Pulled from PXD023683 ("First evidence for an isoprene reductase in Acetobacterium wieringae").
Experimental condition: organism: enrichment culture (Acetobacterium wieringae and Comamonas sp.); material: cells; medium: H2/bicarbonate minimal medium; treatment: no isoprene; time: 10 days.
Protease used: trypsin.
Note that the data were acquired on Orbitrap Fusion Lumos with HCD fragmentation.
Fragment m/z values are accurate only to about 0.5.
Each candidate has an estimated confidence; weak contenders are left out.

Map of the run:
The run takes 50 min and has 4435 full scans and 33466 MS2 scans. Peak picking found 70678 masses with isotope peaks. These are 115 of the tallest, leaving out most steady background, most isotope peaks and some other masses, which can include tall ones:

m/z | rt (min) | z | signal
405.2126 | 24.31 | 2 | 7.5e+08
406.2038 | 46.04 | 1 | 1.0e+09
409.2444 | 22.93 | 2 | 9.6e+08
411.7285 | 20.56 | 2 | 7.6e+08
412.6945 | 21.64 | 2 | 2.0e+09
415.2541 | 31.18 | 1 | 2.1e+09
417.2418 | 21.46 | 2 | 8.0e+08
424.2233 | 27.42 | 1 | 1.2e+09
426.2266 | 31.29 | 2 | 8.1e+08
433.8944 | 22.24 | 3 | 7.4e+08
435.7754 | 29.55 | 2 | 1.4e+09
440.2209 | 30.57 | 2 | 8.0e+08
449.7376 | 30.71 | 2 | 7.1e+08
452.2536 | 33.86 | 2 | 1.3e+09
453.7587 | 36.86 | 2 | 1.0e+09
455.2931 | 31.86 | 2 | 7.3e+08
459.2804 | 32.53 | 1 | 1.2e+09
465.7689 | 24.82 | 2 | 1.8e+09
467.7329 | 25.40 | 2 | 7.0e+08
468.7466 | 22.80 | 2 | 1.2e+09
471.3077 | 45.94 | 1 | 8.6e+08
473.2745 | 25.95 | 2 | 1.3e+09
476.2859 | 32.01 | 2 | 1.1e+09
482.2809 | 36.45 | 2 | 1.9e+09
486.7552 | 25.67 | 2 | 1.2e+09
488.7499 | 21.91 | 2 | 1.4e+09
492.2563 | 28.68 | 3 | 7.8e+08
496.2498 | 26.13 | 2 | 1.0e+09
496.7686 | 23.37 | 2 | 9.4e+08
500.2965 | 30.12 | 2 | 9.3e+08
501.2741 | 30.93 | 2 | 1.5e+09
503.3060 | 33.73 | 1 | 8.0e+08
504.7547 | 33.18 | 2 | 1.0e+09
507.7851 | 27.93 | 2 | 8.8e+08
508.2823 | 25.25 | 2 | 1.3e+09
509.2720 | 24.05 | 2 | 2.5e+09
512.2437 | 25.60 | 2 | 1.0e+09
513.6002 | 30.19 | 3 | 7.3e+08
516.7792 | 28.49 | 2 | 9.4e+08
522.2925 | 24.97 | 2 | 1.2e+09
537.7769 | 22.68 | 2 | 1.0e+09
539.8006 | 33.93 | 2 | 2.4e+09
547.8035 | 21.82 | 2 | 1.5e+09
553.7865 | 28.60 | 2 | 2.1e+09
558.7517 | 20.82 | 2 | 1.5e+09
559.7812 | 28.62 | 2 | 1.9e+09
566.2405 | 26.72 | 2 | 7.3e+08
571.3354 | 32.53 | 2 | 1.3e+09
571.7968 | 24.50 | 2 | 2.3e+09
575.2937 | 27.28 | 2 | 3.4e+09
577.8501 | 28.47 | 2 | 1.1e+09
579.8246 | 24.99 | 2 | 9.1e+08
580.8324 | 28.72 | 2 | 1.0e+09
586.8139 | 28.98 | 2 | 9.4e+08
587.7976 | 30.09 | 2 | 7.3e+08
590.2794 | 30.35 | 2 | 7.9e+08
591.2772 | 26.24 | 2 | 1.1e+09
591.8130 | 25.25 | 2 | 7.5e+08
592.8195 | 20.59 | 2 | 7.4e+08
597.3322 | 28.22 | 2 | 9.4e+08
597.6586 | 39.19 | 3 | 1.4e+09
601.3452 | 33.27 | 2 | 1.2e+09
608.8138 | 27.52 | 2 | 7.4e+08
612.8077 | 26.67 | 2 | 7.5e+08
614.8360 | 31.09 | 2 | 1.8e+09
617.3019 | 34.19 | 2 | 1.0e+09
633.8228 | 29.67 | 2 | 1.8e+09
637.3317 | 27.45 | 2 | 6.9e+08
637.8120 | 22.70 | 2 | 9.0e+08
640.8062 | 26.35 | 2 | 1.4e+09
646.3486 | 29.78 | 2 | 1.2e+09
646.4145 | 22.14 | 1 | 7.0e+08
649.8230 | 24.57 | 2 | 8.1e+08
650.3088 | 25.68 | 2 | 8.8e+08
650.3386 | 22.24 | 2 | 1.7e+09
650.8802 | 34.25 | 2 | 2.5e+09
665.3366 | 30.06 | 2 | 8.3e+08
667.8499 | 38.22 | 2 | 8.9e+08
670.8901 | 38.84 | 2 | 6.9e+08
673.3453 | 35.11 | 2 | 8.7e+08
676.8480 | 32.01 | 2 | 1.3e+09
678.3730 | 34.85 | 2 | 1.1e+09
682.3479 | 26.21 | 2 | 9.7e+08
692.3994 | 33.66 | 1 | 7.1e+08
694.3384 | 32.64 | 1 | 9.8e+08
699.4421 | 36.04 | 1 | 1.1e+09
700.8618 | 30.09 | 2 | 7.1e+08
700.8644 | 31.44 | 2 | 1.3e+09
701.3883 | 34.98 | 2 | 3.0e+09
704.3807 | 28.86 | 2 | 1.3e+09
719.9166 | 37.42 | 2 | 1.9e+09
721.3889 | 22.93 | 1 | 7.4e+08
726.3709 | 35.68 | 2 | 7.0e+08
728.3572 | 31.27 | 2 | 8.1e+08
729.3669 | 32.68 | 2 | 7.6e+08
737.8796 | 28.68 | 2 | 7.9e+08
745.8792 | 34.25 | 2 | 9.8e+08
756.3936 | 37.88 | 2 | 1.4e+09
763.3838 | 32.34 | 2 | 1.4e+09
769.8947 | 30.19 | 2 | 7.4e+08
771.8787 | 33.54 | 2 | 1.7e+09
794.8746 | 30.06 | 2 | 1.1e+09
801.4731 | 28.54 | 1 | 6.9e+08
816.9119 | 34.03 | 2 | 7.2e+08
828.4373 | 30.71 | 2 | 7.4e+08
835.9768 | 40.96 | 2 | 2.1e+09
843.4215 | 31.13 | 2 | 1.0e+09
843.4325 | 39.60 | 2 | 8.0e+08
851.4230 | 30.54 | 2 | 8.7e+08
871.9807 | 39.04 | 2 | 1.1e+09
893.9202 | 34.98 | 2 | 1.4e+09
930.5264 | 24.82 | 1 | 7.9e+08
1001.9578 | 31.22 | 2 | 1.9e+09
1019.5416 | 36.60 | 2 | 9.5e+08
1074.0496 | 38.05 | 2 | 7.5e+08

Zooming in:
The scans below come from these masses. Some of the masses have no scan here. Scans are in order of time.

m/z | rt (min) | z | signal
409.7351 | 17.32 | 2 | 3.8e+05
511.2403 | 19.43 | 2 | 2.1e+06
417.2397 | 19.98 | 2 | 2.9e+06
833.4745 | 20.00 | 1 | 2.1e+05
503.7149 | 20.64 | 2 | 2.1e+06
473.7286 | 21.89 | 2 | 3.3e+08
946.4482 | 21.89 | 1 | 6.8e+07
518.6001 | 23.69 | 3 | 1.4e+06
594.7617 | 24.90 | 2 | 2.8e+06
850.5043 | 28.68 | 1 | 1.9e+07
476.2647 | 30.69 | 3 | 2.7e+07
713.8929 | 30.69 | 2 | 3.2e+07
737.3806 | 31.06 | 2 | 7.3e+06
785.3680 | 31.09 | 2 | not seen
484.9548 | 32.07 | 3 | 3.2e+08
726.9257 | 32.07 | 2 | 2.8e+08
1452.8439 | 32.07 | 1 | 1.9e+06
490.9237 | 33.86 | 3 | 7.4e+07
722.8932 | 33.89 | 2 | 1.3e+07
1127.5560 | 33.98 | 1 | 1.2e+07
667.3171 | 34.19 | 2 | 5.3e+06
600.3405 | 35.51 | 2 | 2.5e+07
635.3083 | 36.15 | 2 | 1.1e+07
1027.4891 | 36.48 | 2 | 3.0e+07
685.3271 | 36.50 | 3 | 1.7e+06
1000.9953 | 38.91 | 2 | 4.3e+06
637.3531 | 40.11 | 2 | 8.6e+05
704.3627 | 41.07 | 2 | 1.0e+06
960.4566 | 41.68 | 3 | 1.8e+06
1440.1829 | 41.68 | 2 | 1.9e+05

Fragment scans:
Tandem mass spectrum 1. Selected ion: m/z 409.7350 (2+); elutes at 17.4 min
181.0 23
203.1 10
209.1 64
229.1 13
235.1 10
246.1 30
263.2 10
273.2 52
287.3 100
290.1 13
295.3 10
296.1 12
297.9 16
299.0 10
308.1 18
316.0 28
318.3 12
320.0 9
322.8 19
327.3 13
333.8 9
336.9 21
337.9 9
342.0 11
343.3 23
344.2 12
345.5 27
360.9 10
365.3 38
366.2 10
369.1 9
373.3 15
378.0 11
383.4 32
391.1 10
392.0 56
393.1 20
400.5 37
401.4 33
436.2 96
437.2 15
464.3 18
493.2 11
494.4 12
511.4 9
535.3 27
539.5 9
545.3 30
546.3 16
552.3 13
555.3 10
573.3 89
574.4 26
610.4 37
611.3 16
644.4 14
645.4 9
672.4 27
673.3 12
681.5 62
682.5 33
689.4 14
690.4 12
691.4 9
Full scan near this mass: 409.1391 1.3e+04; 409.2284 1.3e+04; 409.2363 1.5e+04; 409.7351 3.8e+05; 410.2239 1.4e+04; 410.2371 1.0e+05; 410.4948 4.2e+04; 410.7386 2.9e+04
Rank 1: HAVQHVK (0.99)
Marked peaks: 209.1 b2, 246.1 y2, 287.3 b5++, 290.1 b3-H2O, 308.1 b3, 365.3 y3-H2O, 366.2 y3-H2O iso1, 383.4 y3, 400.5 precursor-H2O++, 436.2 b4, 437.2 b4 iso1, 511.4 y4, 555.3 b5-H2O, 573.3 b5, 574.4 b5 iso1, 610.4 y5, 611.3 y5 iso1, 672.4 b6, 673.3 b6 iso1, 681.5 y6, 682.5 y6 iso1

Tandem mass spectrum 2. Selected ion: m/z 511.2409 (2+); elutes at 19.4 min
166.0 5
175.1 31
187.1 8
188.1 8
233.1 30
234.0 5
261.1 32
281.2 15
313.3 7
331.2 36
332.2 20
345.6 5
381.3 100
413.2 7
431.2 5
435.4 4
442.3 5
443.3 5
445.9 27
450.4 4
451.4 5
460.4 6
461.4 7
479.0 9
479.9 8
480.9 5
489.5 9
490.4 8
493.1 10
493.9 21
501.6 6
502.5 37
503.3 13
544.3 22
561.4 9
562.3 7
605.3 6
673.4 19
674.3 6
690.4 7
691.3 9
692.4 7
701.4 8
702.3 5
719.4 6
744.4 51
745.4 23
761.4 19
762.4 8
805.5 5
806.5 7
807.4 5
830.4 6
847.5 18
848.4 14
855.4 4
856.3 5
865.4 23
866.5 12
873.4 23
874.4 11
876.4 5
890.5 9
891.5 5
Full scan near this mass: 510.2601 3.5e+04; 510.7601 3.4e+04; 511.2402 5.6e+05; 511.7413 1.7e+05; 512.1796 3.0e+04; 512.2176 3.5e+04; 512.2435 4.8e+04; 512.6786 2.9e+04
Rank 1: MEAETERR (0.99)
Marked peaks: 175.1 y1, 233.1 a2, 261.1 b2, 281.2 y4++, 313.3 y2-H2O, 331.2 y2, 332.2 b3, 381.3 y6++, 442.3 y3-H2O, 445.9 y7++, 460.4 y3, 461.4 b4, 502.5 precursor-H2O++, 544.3 y4-NH3 or b5-H2O, 561.4 y4, 673.4 y5-NH3 or b6-H2O, 690.4 y5, 691.3 b6, 744.4 y6-NH3, 745.4 y6-NH3 iso1, 761.4 y6, 762.4 y6 iso1, 830.4 b7-NH3, 847.5 b7, 873.4 y7-NH3, 874.4 y7-NH3 iso1, 890.5 y7, 891.5 y7 iso1

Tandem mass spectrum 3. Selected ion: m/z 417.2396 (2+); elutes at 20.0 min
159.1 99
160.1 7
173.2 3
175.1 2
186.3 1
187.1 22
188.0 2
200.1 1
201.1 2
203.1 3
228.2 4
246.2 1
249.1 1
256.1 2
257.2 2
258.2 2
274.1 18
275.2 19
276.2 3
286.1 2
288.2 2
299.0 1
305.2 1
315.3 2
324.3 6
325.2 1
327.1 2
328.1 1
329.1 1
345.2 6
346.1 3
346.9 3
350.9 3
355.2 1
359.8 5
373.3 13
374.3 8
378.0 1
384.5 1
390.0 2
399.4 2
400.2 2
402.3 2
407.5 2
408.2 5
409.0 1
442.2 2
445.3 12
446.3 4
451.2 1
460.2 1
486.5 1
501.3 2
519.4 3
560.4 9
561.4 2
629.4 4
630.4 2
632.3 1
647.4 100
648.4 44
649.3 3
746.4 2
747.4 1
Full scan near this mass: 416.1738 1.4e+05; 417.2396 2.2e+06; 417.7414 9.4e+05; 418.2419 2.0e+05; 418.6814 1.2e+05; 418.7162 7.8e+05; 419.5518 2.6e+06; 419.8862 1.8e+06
Rank 1: SVSDAVKK (0.99)
Marked peaks: 159.1 a2, 187.1 b2, 257.2 y2-H2O, 274.1 b3, 275.2 y2, 324.3 y6++, 408.2 precursor-H2O++, 445.3 y4, 446.3 y4 iso1, 560.4 y5, 561.4 y5 iso1, 629.4 y6-H2O, 647.4 y6, 648.4 y6 iso1

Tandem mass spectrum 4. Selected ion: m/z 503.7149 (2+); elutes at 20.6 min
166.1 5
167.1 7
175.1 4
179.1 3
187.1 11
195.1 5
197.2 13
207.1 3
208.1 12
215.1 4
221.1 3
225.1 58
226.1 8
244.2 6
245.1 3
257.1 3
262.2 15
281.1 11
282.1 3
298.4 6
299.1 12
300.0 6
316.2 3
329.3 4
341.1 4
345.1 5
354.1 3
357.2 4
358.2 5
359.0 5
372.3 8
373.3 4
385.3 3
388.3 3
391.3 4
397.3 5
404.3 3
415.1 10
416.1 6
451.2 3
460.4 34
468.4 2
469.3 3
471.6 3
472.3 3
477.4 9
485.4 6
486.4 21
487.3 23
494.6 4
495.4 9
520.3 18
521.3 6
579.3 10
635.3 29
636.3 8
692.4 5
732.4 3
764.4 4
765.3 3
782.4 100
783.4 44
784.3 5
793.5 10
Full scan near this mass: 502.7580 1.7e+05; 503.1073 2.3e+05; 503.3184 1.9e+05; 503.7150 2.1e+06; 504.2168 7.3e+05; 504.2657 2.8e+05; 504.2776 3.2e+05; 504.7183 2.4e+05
Rank 1: SHFDEESR (0.99)
Marked peaks: 175.1 y1, 197.2 a2, 207.1 b2-H2O, 208.1 b2-NH3, 225.1 b2, 262.2 y2, 354.1 b3-H2O, 372.3 b3, 391.3 y3, 460.4 y7++, 469.3 b4-H2O, 487.3 b4, 520.3 y4, 521.3 y4 iso1, 635.3 y5, 636.3 y5 iso1, 764.4 y6-H2O, 782.4 y6, 783.4 y6 iso1

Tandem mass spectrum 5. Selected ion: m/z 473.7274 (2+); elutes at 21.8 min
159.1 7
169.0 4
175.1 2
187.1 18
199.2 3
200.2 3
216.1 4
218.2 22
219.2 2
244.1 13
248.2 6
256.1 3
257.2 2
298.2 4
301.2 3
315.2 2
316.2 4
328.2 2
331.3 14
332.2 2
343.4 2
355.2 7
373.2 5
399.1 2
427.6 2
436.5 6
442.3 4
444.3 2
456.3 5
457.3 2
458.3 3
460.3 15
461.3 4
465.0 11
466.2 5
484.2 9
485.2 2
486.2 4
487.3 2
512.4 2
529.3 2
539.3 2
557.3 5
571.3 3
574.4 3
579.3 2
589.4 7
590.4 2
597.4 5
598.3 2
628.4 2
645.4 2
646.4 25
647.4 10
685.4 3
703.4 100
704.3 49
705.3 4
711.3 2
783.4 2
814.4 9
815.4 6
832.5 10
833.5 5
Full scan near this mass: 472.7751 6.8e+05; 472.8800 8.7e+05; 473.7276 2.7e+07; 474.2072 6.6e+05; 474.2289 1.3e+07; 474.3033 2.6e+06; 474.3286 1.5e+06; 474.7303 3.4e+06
Rank 1: GGEGGEELAK (0.99)
Marked peaks: 216.1 a3, 218.2 y2, 244.1 b3, 301.2 b4, 331.3 y3, 442.3 y4-H2O, 460.3 y4, 461.3 y4 iso1, 465.0 precursor-H2O++, 571.3 y5-H2O, 589.4 y5, 590.4 y5 iso1, 628.4 y6-H2O, 646.4 y6, 647.4 y6 iso1, 685.4 y7-H2O, 703.4 y7, 704.3 y7 iso1, 711.3 b8-H2O, 814.4 y8-H2O, 832.5 y8, 833.5 y8 iso1

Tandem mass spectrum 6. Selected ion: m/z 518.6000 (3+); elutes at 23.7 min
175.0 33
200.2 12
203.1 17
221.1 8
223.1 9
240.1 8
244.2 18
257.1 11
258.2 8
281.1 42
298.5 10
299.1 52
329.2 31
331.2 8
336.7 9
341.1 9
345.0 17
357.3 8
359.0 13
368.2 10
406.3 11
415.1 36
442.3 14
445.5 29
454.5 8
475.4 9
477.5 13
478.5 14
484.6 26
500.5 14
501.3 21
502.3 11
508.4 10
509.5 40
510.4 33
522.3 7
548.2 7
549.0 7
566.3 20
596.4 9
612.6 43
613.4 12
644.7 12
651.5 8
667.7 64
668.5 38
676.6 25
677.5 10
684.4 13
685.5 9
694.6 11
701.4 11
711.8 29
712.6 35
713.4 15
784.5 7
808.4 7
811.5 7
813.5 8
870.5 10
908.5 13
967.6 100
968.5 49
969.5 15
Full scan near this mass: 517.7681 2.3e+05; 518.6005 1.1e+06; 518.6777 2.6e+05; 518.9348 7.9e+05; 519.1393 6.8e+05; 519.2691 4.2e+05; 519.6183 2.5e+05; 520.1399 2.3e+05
Rank 1: MAQGAKPGEGGQLPGR (0.99)
Marked peaks: 175.0 y1, 203.1 b2, 329.2 y3, 331.2 b3, 442.3 y4, 484.6 y10++, 612.6 y13++, 676.6 y14++, 684.4 y7 or b7, 711.8 y15++, 813.5 y8, 870.5 y9 or b9, 967.6 y10, 968.5 y10 iso1

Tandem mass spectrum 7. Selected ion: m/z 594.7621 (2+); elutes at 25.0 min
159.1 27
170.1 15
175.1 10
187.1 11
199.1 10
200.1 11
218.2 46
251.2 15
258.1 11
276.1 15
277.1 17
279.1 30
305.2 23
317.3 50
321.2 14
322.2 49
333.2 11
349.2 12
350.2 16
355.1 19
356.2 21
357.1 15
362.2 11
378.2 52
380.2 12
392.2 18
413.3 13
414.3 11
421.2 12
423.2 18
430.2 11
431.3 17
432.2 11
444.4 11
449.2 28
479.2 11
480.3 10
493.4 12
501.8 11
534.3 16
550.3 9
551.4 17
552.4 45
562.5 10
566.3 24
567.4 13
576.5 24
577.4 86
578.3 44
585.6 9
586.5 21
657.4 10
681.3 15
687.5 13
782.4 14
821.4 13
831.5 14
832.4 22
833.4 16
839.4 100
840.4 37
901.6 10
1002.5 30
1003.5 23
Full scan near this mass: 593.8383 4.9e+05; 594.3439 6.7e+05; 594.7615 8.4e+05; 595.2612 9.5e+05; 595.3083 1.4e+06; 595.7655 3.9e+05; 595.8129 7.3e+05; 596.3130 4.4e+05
Rank 1: WYGTDSSASSK (0.99)
Marked peaks: 321.2 y3, 322.2 a2, 350.2 b2, 392.2 y4, 479.2 y5, 501.8 y10++, 566.3 y6, 681.3 y7, 782.4 y8, 821.4 y9-H2O, 839.4 y9, 840.4 y9 iso1, 1002.5 y10, 1003.5 y10 iso1

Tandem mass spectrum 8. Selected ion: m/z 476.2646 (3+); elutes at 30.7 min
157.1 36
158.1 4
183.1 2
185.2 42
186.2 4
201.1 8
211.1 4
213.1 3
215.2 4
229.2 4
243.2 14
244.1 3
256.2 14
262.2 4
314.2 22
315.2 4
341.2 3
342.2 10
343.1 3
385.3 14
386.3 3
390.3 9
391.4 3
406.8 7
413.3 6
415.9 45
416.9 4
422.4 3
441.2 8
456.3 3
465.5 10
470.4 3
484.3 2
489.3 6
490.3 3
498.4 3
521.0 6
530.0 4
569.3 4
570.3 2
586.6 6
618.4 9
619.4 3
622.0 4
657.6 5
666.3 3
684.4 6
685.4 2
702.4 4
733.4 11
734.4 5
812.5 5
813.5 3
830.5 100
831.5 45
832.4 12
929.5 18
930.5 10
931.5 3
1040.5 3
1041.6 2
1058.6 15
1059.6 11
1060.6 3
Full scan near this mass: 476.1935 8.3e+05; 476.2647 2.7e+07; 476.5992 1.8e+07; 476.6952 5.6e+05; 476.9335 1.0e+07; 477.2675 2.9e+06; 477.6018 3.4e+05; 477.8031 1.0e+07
Rank 1: LAALEVPDEVKDK (0.99)
Marked peaks: 157.1 a2, 185.2 b2, 256.2 b3, 262.2 y2, 390.3 y3, 391.4 y3 iso1, 415.9 y7++, 465.5 y8++, 489.3 y4, 490.3 y4 iso1, 498.4 b5, 530.0 y9++, 586.6 y10++, 618.4 y5, 619.4 y5 iso1, 622.0 y11++, 657.6 y12++, 733.4 y6, 734.4 y6 iso1, 812.5 y7-H2O, 830.5 y7, 831.5 y7 iso1, 929.5 y8, 930.5 y8 iso1, 1040.5 y9-H2O, 1058.6 y9, 1059.6 y9 iso1

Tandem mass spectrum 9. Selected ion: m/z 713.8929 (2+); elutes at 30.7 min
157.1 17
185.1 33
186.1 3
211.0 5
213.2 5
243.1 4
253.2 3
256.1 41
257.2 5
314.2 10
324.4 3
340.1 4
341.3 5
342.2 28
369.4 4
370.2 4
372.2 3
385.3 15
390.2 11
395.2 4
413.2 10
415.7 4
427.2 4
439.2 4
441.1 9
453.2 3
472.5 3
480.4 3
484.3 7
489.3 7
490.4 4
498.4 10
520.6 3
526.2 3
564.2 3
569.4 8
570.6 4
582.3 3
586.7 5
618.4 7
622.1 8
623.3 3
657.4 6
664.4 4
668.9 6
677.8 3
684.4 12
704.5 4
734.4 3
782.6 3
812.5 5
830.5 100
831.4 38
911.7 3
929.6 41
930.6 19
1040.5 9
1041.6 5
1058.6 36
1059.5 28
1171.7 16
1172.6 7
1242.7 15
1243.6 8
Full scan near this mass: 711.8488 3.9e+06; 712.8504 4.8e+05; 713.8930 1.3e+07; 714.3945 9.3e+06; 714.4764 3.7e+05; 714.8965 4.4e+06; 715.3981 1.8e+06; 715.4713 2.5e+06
The same neutral mass as scan 8, at another charge and at about the same time. Recurring here: that scan's y4, y5, y7, y7++, y8, y9, y11++ and y12++.
Rank 1: LAALEVPDEVKDK (0.99)
Marked peaks: 157.1 a2, 185.1 b2, 256.1 b3, 341.3 a4, 369.4 b4, 372.2 y3-H2O, 390.2 y3, 415.7 y7++, 480.4 b5-H2O, 489.3 y4, 498.4 b5, 569.4 a6, 618.4 y5, 622.1 y11++, 657.4 y12++, 812.5 y7-H2O, 830.5 y7, 831.4 y7 iso1, 929.6 y8, 930.6 y8 iso1, 1040.5 y9-H2O, 1041.6 y9-H2O iso1, 1058.6 y9, 1059.5 y9 iso1, 1171.7 y10, 1172.6 y10 iso1, 1242.7 y11, 1243.6 y11 iso1

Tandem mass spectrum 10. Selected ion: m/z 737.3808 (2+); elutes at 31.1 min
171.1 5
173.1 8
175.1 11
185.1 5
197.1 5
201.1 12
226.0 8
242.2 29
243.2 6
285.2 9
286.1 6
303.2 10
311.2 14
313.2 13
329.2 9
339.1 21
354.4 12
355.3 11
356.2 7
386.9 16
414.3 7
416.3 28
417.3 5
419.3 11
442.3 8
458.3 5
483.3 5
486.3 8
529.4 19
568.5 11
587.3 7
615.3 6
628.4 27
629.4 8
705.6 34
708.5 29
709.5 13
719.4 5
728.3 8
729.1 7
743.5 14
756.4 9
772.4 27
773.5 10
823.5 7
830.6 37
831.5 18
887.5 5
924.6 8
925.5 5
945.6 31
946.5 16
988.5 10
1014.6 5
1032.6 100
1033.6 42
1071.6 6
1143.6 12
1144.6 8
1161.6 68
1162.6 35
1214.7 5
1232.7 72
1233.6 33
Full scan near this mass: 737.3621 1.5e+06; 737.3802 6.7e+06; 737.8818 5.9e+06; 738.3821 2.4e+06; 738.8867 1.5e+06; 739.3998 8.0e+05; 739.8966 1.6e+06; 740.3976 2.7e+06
Rank 1: AGIAESDSDVILQR (0.99)
Marked peaks: 175.1 y1, 242.2 b3, 285.2 a4 or y2-H2O, 303.2 y2, 313.2 b4, 414.3 a5, 416.3 y3, 417.3 y3 iso1, 442.3 b5, 529.4 y4, 628.4 y5, 629.4 y5 iso1, 743.5 y6, 830.6 y7, 831.5 y7 iso1, 945.6 y8, 946.5 y8 iso1, 1014.6 y9-H2O, 1032.6 y9, 1033.6 y9 iso1, 1143.6 y10-H2O or a12, 1161.6 y10, 1162.6 y10 iso1, 1214.7 y11-H2O, 1232.7 y11, 1233.6 y11 iso1

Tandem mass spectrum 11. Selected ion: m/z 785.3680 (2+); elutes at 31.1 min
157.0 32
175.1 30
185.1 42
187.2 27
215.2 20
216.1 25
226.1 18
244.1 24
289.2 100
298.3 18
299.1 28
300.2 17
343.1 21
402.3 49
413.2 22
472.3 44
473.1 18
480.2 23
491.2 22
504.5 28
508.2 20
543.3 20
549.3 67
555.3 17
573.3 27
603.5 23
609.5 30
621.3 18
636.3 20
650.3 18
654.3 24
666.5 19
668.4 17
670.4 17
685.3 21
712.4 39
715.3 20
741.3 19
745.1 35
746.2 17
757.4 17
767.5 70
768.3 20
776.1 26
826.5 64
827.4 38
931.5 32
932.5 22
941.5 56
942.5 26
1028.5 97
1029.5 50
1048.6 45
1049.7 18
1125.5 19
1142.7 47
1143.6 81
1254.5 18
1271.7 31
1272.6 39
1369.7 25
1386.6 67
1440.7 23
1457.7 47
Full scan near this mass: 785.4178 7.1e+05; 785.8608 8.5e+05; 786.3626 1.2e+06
Rank 1: IANENSDNYFIGGR (0.99)
Marked peaks: 157.0 a2 or y1-H2O, 175.1 y1, 185.1 b2, 289.2 y3, 299.1 b3, 402.3 y4, 549.3 y5, 636.3 y11++, 712.4 y6, 826.5 y7, 827.4 y7 iso1, 941.5 y8, 942.5 y8 iso1, 1028.5 y9, 1029.5 y9 iso1, 1125.5 y10-NH3, 1142.7 y10, 1254.5 y11-NH3, 1271.7 y11

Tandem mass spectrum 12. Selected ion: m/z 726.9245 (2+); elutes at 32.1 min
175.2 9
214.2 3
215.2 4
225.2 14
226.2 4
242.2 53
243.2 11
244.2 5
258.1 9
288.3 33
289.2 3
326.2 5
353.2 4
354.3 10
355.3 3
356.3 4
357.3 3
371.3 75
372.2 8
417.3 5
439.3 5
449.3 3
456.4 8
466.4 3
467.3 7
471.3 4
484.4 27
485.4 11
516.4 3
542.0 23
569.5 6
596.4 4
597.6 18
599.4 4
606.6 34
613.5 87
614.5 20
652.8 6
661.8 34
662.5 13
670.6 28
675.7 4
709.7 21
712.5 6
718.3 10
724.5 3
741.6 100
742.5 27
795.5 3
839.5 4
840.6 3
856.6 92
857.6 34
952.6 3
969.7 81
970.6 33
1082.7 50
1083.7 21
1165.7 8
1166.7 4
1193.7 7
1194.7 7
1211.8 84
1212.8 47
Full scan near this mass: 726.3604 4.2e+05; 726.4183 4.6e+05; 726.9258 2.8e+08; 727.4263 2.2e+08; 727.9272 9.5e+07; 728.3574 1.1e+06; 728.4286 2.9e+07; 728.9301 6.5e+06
Rank 1: LQELLDKPVELR (0.99)
Marked peaks: 175.2 y1, 214.2 a2, 225.2 b2-NH3, 242.2 b2, 288.3 y2, 353.2 b3-H2O, 354.3 b3-NH3, 355.3 b3-NH3 iso1, 371.3 b3, 372.2 b3 iso1, 417.3 y3, 456.4 a4, 466.4 b4-H2O, 467.3 b4-NH3, 484.4 b4, 516.4 y4, 542.0 y9++, 569.5 a5, 596.4 y5-NH3, 597.6 b5 or y10-H2O++, 606.6 y10++, 613.5 y5, 614.5 y5 iso1, 670.6 y11++, 712.5 b6, 718.3 precursor-H2O++, 724.5 y6-NH3, 741.6 y6, 742.5 y6 iso1, 839.5 y7-NH3, 840.6 b7, 856.6 y7, 857.6 y7 iso1, 952.6 y8-NH3, 969.7 y8, 970.6 y8 iso1, 1082.7 y9, 1083.7 y9 iso1, 1165.7 b10, 1166.7 b10 iso1, 1193.7 y10-H2O, 1194.7 y10-NH3, 1211.8 y10, 1212.8 y10 iso1

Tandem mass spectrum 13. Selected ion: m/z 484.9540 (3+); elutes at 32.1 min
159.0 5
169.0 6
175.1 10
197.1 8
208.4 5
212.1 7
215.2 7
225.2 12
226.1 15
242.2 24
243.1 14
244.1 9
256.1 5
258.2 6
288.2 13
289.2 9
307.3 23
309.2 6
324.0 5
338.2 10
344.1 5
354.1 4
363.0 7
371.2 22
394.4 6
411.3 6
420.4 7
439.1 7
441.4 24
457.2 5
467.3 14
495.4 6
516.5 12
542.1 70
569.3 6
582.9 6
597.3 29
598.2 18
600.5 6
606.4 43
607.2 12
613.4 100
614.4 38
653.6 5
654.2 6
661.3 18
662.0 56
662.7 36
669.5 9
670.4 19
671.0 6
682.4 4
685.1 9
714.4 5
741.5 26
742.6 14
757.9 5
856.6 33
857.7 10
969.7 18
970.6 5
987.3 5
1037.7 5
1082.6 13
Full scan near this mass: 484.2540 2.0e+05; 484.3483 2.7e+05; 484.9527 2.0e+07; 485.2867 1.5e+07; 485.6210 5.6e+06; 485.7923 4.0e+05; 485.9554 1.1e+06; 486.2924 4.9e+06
The same neutral mass as scan 12, at another charge and at about the same time. The peaks in common include scan 12's y5, y6, y7, y8, y9, y9++, y10++ and y11++.
Rank 1: LQELLDKPVELR (0.99)
Marked peaks: 175.1 y1, 225.2 b2-NH3, 242.2 b2, 288.2 y2, 307.3 y5++, 371.2 b3 or y6++, 467.3 b4-NH3, 516.5 y4, 542.1 y9++, 569.3 a5, 597.3 b5, 606.4 y10++, 613.4 y5, 614.4 y5 iso1, 670.4 y11++, 741.5 y6, 742.6 y6 iso1, 856.6 y7, 857.7 y7 iso1, 969.7 y8, 970.6 y8 iso1, 1082.6 y9

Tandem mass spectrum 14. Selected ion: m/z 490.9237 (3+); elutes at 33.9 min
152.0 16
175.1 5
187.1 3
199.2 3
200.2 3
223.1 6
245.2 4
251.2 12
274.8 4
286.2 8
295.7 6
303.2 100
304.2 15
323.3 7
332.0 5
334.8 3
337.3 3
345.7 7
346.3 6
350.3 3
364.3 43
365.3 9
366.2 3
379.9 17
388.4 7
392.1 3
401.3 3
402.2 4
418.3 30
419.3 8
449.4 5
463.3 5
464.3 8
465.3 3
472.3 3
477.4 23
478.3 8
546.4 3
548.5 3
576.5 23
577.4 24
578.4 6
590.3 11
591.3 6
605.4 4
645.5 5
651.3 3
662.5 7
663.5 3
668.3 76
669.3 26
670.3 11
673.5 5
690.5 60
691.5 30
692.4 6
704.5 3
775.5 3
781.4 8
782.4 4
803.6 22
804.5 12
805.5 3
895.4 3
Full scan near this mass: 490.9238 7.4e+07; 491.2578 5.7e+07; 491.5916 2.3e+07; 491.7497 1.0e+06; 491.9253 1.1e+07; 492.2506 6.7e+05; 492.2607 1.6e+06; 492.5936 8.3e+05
Rank 1: no confident match

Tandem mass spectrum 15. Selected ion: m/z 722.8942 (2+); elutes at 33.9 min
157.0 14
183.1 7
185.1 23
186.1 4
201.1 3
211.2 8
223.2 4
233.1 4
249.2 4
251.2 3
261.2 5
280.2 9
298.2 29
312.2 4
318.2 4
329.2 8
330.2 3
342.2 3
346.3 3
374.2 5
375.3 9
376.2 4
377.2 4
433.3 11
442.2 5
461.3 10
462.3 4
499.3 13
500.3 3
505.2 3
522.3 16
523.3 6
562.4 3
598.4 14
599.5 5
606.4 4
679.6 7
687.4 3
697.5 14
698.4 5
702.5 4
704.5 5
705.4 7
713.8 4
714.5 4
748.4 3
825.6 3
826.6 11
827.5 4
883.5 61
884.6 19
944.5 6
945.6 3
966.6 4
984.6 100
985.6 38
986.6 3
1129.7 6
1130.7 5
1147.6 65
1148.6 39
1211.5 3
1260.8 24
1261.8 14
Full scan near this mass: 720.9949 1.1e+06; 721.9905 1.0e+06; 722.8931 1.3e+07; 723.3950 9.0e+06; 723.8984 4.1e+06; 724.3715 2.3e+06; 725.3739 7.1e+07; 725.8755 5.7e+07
Rank 1: SPLYTGEVVGIGPR (0.99)
Marked peaks: 157.0 a2 or y1-H2O, 185.1 b2, 280.2 b3-H2O, 298.2 b3, 312.2 y3-NH3, 329.2 y3, 433.3 a4, 461.3 b4, 462.3 b4 iso1, 499.3 y5, 500.3 y5 iso1, 562.4 b5, 598.4 y6, 599.5 y6 iso1, 697.5 y7, 698.4 y7 iso1, 748.4 b7, 826.6 y8, 827.5 y8 iso1, 883.5 y9, 884.6 y9 iso1, 966.6 y10-H2O, 984.6 y10, 985.6 y10 iso1, 1129.7 y11-H2O, 1147.6 y11, 1148.6 y11 iso1, 1260.8 y12, 1261.8 y12 iso1

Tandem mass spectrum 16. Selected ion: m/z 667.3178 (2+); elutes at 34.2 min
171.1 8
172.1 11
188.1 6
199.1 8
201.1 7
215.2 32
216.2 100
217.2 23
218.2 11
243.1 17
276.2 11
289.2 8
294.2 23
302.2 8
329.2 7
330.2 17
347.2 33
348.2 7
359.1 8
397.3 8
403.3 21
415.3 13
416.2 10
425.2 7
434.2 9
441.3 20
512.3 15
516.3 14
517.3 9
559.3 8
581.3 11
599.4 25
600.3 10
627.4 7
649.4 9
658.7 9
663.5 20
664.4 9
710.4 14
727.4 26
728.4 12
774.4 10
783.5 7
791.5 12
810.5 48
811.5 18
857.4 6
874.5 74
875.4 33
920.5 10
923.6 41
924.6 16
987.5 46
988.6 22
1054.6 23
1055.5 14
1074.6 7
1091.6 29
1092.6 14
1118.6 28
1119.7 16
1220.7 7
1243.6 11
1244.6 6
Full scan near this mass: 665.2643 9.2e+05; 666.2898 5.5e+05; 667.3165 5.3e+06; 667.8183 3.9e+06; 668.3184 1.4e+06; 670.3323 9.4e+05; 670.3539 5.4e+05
Rank 1: TNMIM[+15.9949]QSAFFK (0.99)
Marked peaks: 188.1 a2, 199.1 b2-NH3, 216.2 b2, 276.2 y2-H2O, 294.2 y2, 329.2 b3-H2O, 330.2 b3-NH3, 347.2 b3, 441.3 y3, 512.3 y4, 599.4 y5, 600.3 y5 iso1, 710.4 y6-NH3, 727.4 y6, 728.4 y6 iso1, 857.4 y7-NH3, 874.5 y7, 875.4 y7 iso1, 987.5 y8, 988.6 y8 iso1, 1118.6 y9, 1119.7 y9 iso1

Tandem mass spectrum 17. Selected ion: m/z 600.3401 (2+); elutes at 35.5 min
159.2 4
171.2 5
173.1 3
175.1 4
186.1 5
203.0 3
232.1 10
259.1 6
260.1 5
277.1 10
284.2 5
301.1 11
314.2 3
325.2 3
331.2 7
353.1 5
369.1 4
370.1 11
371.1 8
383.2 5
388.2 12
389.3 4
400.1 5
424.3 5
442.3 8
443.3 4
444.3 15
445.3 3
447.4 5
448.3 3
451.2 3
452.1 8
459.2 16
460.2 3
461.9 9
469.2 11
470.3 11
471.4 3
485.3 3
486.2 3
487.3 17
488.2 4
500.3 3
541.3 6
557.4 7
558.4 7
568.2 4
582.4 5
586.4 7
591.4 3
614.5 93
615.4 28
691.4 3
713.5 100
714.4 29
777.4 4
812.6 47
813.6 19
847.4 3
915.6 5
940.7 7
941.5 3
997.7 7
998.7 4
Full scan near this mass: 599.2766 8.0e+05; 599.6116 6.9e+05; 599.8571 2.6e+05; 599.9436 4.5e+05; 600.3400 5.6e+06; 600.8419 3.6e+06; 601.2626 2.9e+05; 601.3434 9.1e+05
Rank 1: AVAEDAGVALKR (0.60)
Marked peaks: 171.2 b2, 175.1 y1, 353.1 b4-H2O, 469.2 y4-H2O or b5-NH3, 487.3 y4, 488.2 y4 iso1, 557.4 b6, 614.5 b7, 615.4 b7 iso1, 713.5 b8, 812.6 y8-NH3, 813.6 y8-NH3 iso1, 940.7 y9-H2O

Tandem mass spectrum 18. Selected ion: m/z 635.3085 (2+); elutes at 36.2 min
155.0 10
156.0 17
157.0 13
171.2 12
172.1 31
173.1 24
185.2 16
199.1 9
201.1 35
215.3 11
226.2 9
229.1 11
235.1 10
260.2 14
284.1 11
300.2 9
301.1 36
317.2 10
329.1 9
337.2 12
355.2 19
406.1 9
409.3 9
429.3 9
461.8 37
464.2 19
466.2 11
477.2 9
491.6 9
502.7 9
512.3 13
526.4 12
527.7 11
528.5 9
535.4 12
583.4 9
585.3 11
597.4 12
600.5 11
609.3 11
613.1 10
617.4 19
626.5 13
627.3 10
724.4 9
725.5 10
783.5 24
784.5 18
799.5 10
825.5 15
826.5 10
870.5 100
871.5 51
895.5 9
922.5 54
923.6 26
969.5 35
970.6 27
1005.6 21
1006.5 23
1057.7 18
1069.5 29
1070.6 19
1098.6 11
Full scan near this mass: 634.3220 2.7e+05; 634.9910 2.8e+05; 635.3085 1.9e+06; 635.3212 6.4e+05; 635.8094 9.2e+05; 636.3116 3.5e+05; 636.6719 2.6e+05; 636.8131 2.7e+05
Rank 1: GNEVSFGDFGLK (0.99)
Marked peaks: 155.0 b2-NH3, 172.1 b2, 260.2 y2, 284.1 b3-NH3, 300.2 y3-NH3, 301.1 b3, 317.2 y3, 464.2 y4, 626.5 precursor-H2O++, 783.5 y7, 870.5 y8, 871.5 y8 iso1, 969.5 y9, 970.6 y9 iso1, 1098.6 y10

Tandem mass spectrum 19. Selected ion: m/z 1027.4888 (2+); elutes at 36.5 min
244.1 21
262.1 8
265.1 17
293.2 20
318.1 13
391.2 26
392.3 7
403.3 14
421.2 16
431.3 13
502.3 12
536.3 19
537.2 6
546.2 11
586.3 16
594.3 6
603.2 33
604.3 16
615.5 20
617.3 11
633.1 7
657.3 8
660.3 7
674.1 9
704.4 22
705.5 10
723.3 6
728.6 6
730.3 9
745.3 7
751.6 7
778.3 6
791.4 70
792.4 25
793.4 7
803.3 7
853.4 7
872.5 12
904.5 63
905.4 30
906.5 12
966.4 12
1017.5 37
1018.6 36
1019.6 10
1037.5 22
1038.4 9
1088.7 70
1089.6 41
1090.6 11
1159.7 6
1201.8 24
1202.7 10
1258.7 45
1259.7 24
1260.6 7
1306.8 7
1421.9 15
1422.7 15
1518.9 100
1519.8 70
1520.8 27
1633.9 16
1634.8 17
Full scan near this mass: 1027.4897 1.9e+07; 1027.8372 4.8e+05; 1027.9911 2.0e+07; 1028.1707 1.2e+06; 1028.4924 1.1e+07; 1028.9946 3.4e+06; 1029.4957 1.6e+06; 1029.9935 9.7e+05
Rank 1: YEQDPYGLAIISTPDESR (0.99)
Marked peaks: 244.1 y2-H2O, 262.1 y2, 265.1 a2, 293.2 b2, 391.2 y3, 392.3 y3 iso1, 403.3 b3-H2O, 421.2 b3, 536.3 b4, 537.2 b4 iso1, 586.3 y5-NH3, 603.2 y5, 604.3 y5 iso1, 704.4 y6, 705.5 y6 iso1, 778.3 b6-H2O, 791.4 y7, 792.4 y7 iso1, 853.4 b7, 872.5 y16-H2O++, 904.5 y8, 905.4 y8 iso1, 966.4 b8, 1017.5 y9, 1037.5 b9, 1038.4 b9 iso1, 1088.7 y10, 1089.6 y10 iso1, 1201.8 y11, 1202.7 y11 iso1, 1258.7 y12, 1259.7 y12 iso1, 1421.9 y13, 1422.7 y13 iso1, 1518.9 y14, 1519.8 y14 iso1, 1633.9 y15, 1634.8 y15 iso1

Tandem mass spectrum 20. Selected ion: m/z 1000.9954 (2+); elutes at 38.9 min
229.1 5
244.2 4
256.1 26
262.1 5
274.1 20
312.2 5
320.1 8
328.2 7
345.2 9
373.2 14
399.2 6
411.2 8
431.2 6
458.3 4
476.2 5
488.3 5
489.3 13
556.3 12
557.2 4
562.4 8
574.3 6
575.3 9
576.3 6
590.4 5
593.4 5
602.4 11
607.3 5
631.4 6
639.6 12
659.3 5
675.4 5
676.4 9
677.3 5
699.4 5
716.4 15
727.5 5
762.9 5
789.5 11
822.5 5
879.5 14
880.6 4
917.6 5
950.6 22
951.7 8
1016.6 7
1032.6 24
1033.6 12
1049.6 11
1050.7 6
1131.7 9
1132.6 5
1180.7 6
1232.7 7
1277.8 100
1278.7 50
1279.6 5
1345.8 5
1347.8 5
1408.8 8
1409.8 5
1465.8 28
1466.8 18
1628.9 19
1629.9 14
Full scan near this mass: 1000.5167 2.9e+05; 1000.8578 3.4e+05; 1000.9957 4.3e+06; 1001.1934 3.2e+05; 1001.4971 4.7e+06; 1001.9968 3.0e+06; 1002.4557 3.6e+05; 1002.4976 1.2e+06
Rank 1: SSVVYGMPMVAYNIGAVDK (0.99)
Marked peaks: 244.2 y2-H2O, 256.1 b3-H2O, 262.1 y2, 274.1 b3, 345.2 a4, 373.2 b4, 489.3 y5, 575.3 b6-H2O, 593.4 b6, 602.4 y6, 639.6 y12++, 699.4 y7-NH3, 716.4 y7, 879.5 y8, 880.6 y8 iso1, 950.6 y9, 951.7 y9 iso1, 1032.6 y10-NH3, 1033.6 y10-NH3 iso1, 1049.6 y10, 1050.7 y10 iso1, 1180.7 y11, 1277.8 y12, 1278.7 y12 iso1, 1408.8 y13, 1409.8 y13 iso1, 1465.8 y14, 1466.8 y14 iso1, 1628.9 y15, 1629.9 y15 iso1

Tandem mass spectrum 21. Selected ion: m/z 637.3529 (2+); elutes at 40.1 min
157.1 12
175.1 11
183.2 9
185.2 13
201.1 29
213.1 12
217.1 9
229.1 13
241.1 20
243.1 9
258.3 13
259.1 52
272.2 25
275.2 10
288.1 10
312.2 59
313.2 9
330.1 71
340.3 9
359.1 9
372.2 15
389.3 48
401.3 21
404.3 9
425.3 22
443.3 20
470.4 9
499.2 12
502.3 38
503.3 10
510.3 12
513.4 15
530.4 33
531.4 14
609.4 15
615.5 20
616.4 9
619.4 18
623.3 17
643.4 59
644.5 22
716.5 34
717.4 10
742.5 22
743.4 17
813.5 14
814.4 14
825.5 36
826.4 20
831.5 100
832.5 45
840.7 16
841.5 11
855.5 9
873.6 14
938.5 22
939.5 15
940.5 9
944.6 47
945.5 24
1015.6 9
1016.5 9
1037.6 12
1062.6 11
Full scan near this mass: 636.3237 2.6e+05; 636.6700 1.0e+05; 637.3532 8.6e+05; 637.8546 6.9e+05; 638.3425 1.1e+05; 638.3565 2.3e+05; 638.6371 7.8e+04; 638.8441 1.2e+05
Rank 1: [-17.0265]-QAFLDGKSRLR (0.85)
Marked peaks: 157.1 y1-H2O, 175.1 y1, 183.2 b2, 288.1 y2, 312.2 b3-H2O, 330.1 b3, 425.3 b4-H2O, 443.3 b4, 531.4 y4, 716.5 y6, 717.4 y6 iso1, 813.5 y7-H2O or b8-NH3, 831.5 y7, 832.5 y7 iso1, 944.6 y8, 945.5 y8 iso1

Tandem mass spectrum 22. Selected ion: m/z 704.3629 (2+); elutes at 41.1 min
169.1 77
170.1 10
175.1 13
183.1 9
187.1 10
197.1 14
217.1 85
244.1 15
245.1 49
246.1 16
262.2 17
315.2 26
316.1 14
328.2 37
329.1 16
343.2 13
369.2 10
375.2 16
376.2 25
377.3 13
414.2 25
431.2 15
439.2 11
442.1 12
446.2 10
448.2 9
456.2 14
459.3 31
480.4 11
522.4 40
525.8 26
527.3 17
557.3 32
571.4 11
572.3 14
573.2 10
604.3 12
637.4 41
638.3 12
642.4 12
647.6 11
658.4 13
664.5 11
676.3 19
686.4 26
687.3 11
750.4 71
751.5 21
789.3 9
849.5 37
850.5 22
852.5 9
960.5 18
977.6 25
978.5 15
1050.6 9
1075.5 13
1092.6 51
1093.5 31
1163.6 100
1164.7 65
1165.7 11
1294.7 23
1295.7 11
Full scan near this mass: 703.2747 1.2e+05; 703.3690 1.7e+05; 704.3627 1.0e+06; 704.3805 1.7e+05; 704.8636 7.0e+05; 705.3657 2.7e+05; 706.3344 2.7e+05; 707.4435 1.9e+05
Rank 1: LMADQVIDFLDK (0.99)
Marked peaks: 217.1 a2, 244.1 y2-H2O, 245.1 b2, 262.2 y2, 375.2 y3, 431.2 b4, 522.4 y4, 637.4 y5, 638.3 y5 iso1, 658.4 b6, 750.4 y6, 751.5 y6 iso1, 849.5 y7, 850.5 y7 iso1, 960.5 y8-NH3, 977.6 y8, 978.5 y8 iso1, 1092.6 y9, 1093.5 y9 iso1, 1163.6 y10, 1164.7 y10 iso1, 1294.7 y11, 1295.7 y11 iso1

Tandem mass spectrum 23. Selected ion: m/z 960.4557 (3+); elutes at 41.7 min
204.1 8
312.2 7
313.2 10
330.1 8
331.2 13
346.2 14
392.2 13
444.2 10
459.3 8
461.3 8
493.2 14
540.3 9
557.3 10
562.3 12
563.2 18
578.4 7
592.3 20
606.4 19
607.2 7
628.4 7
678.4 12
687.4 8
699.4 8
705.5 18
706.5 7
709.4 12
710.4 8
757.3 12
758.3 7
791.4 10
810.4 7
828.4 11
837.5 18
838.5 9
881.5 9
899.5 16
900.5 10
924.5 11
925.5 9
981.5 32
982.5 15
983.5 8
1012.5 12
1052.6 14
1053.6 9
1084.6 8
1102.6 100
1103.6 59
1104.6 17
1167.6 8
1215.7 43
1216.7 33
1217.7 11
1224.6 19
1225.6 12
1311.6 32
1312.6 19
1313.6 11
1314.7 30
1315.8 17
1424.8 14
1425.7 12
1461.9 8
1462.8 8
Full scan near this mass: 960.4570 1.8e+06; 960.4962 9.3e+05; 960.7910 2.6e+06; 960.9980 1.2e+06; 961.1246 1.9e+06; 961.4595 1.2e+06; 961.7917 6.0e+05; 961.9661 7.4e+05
Rank 1: EDPNTSLAALSENILSGDAGSGAFTDAAGK (0.99)
Marked peaks: 204.1 y2, 346.2 y4, 444.2 y5-NH3, 461.3 y5, 540.3 b5-NH3, 557.3 b5, 562.3 y6, 709.4 y7, 757.3 b7, 758.3 b7 iso1, 810.4 b8-H2O, 828.4 b8, 837.5 y9, 838.5 y9 iso1, 881.5 b9-H2O, 899.5 b9, 900.5 b9 iso1, 924.5 y10, 981.5 y11, 982.5 y11 iso1, 1012.5 b10, 1052.6 y12, 1053.6 y12 iso1, 1167.6 y13, 1224.6 y14, 1225.6 y14 iso1, 1311.6 y15, 1312.6 y15 iso1, 1424.8 y16, 1425.7 y16 iso1

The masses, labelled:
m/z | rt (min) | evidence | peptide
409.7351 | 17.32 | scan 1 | HAVQHVK
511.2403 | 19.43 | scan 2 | MEAETERR
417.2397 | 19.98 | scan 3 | SVSDAVKK
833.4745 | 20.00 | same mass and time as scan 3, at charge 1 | SVSDAVKK
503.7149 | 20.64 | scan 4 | SHFDEESR
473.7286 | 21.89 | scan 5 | GGEGGEELAK
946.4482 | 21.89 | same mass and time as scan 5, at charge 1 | GGEGGEELAK
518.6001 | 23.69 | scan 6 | MAQGAKPGEGGQLPGR
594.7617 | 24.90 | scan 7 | WYGTDSSASSK
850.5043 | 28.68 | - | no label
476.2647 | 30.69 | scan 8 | LAALEVPDEVKDK
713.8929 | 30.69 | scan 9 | LAALEVPDEVKDK
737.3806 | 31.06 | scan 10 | AGIAESDSDVILQR
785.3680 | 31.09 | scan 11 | IANENSDNYFIGGR
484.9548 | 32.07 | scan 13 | LQELLDKPVELR
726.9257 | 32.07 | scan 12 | LQELLDKPVELR
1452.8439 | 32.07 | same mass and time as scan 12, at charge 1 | LQELLDKPVELR
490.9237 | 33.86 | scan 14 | no label
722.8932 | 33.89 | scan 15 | SPLYTGEVVGIGPR
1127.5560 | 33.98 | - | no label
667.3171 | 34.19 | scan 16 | TNMIM[+15.9949]QSAFFK
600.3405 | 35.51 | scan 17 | AVAEDAGVALKR (uncertain)
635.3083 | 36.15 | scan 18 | GNEVSFGDFGLK
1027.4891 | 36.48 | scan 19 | YEQDPYGLAIISTPDESR
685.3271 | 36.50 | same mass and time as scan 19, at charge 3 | YEQDPYGLAIISTPDESR
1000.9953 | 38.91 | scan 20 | SSVVYGMPMVAYNIGAVDK
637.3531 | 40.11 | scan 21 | [-17.0265]-QAFLDGKSRLR
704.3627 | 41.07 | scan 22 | LMADQVIDFLDK
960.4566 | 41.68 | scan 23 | EDPNTSLAALSENILSGDAGSGAFTDAAGK
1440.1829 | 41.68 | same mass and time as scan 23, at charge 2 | EDPNTSLAALSENILSGDAGSGAFTDAAGK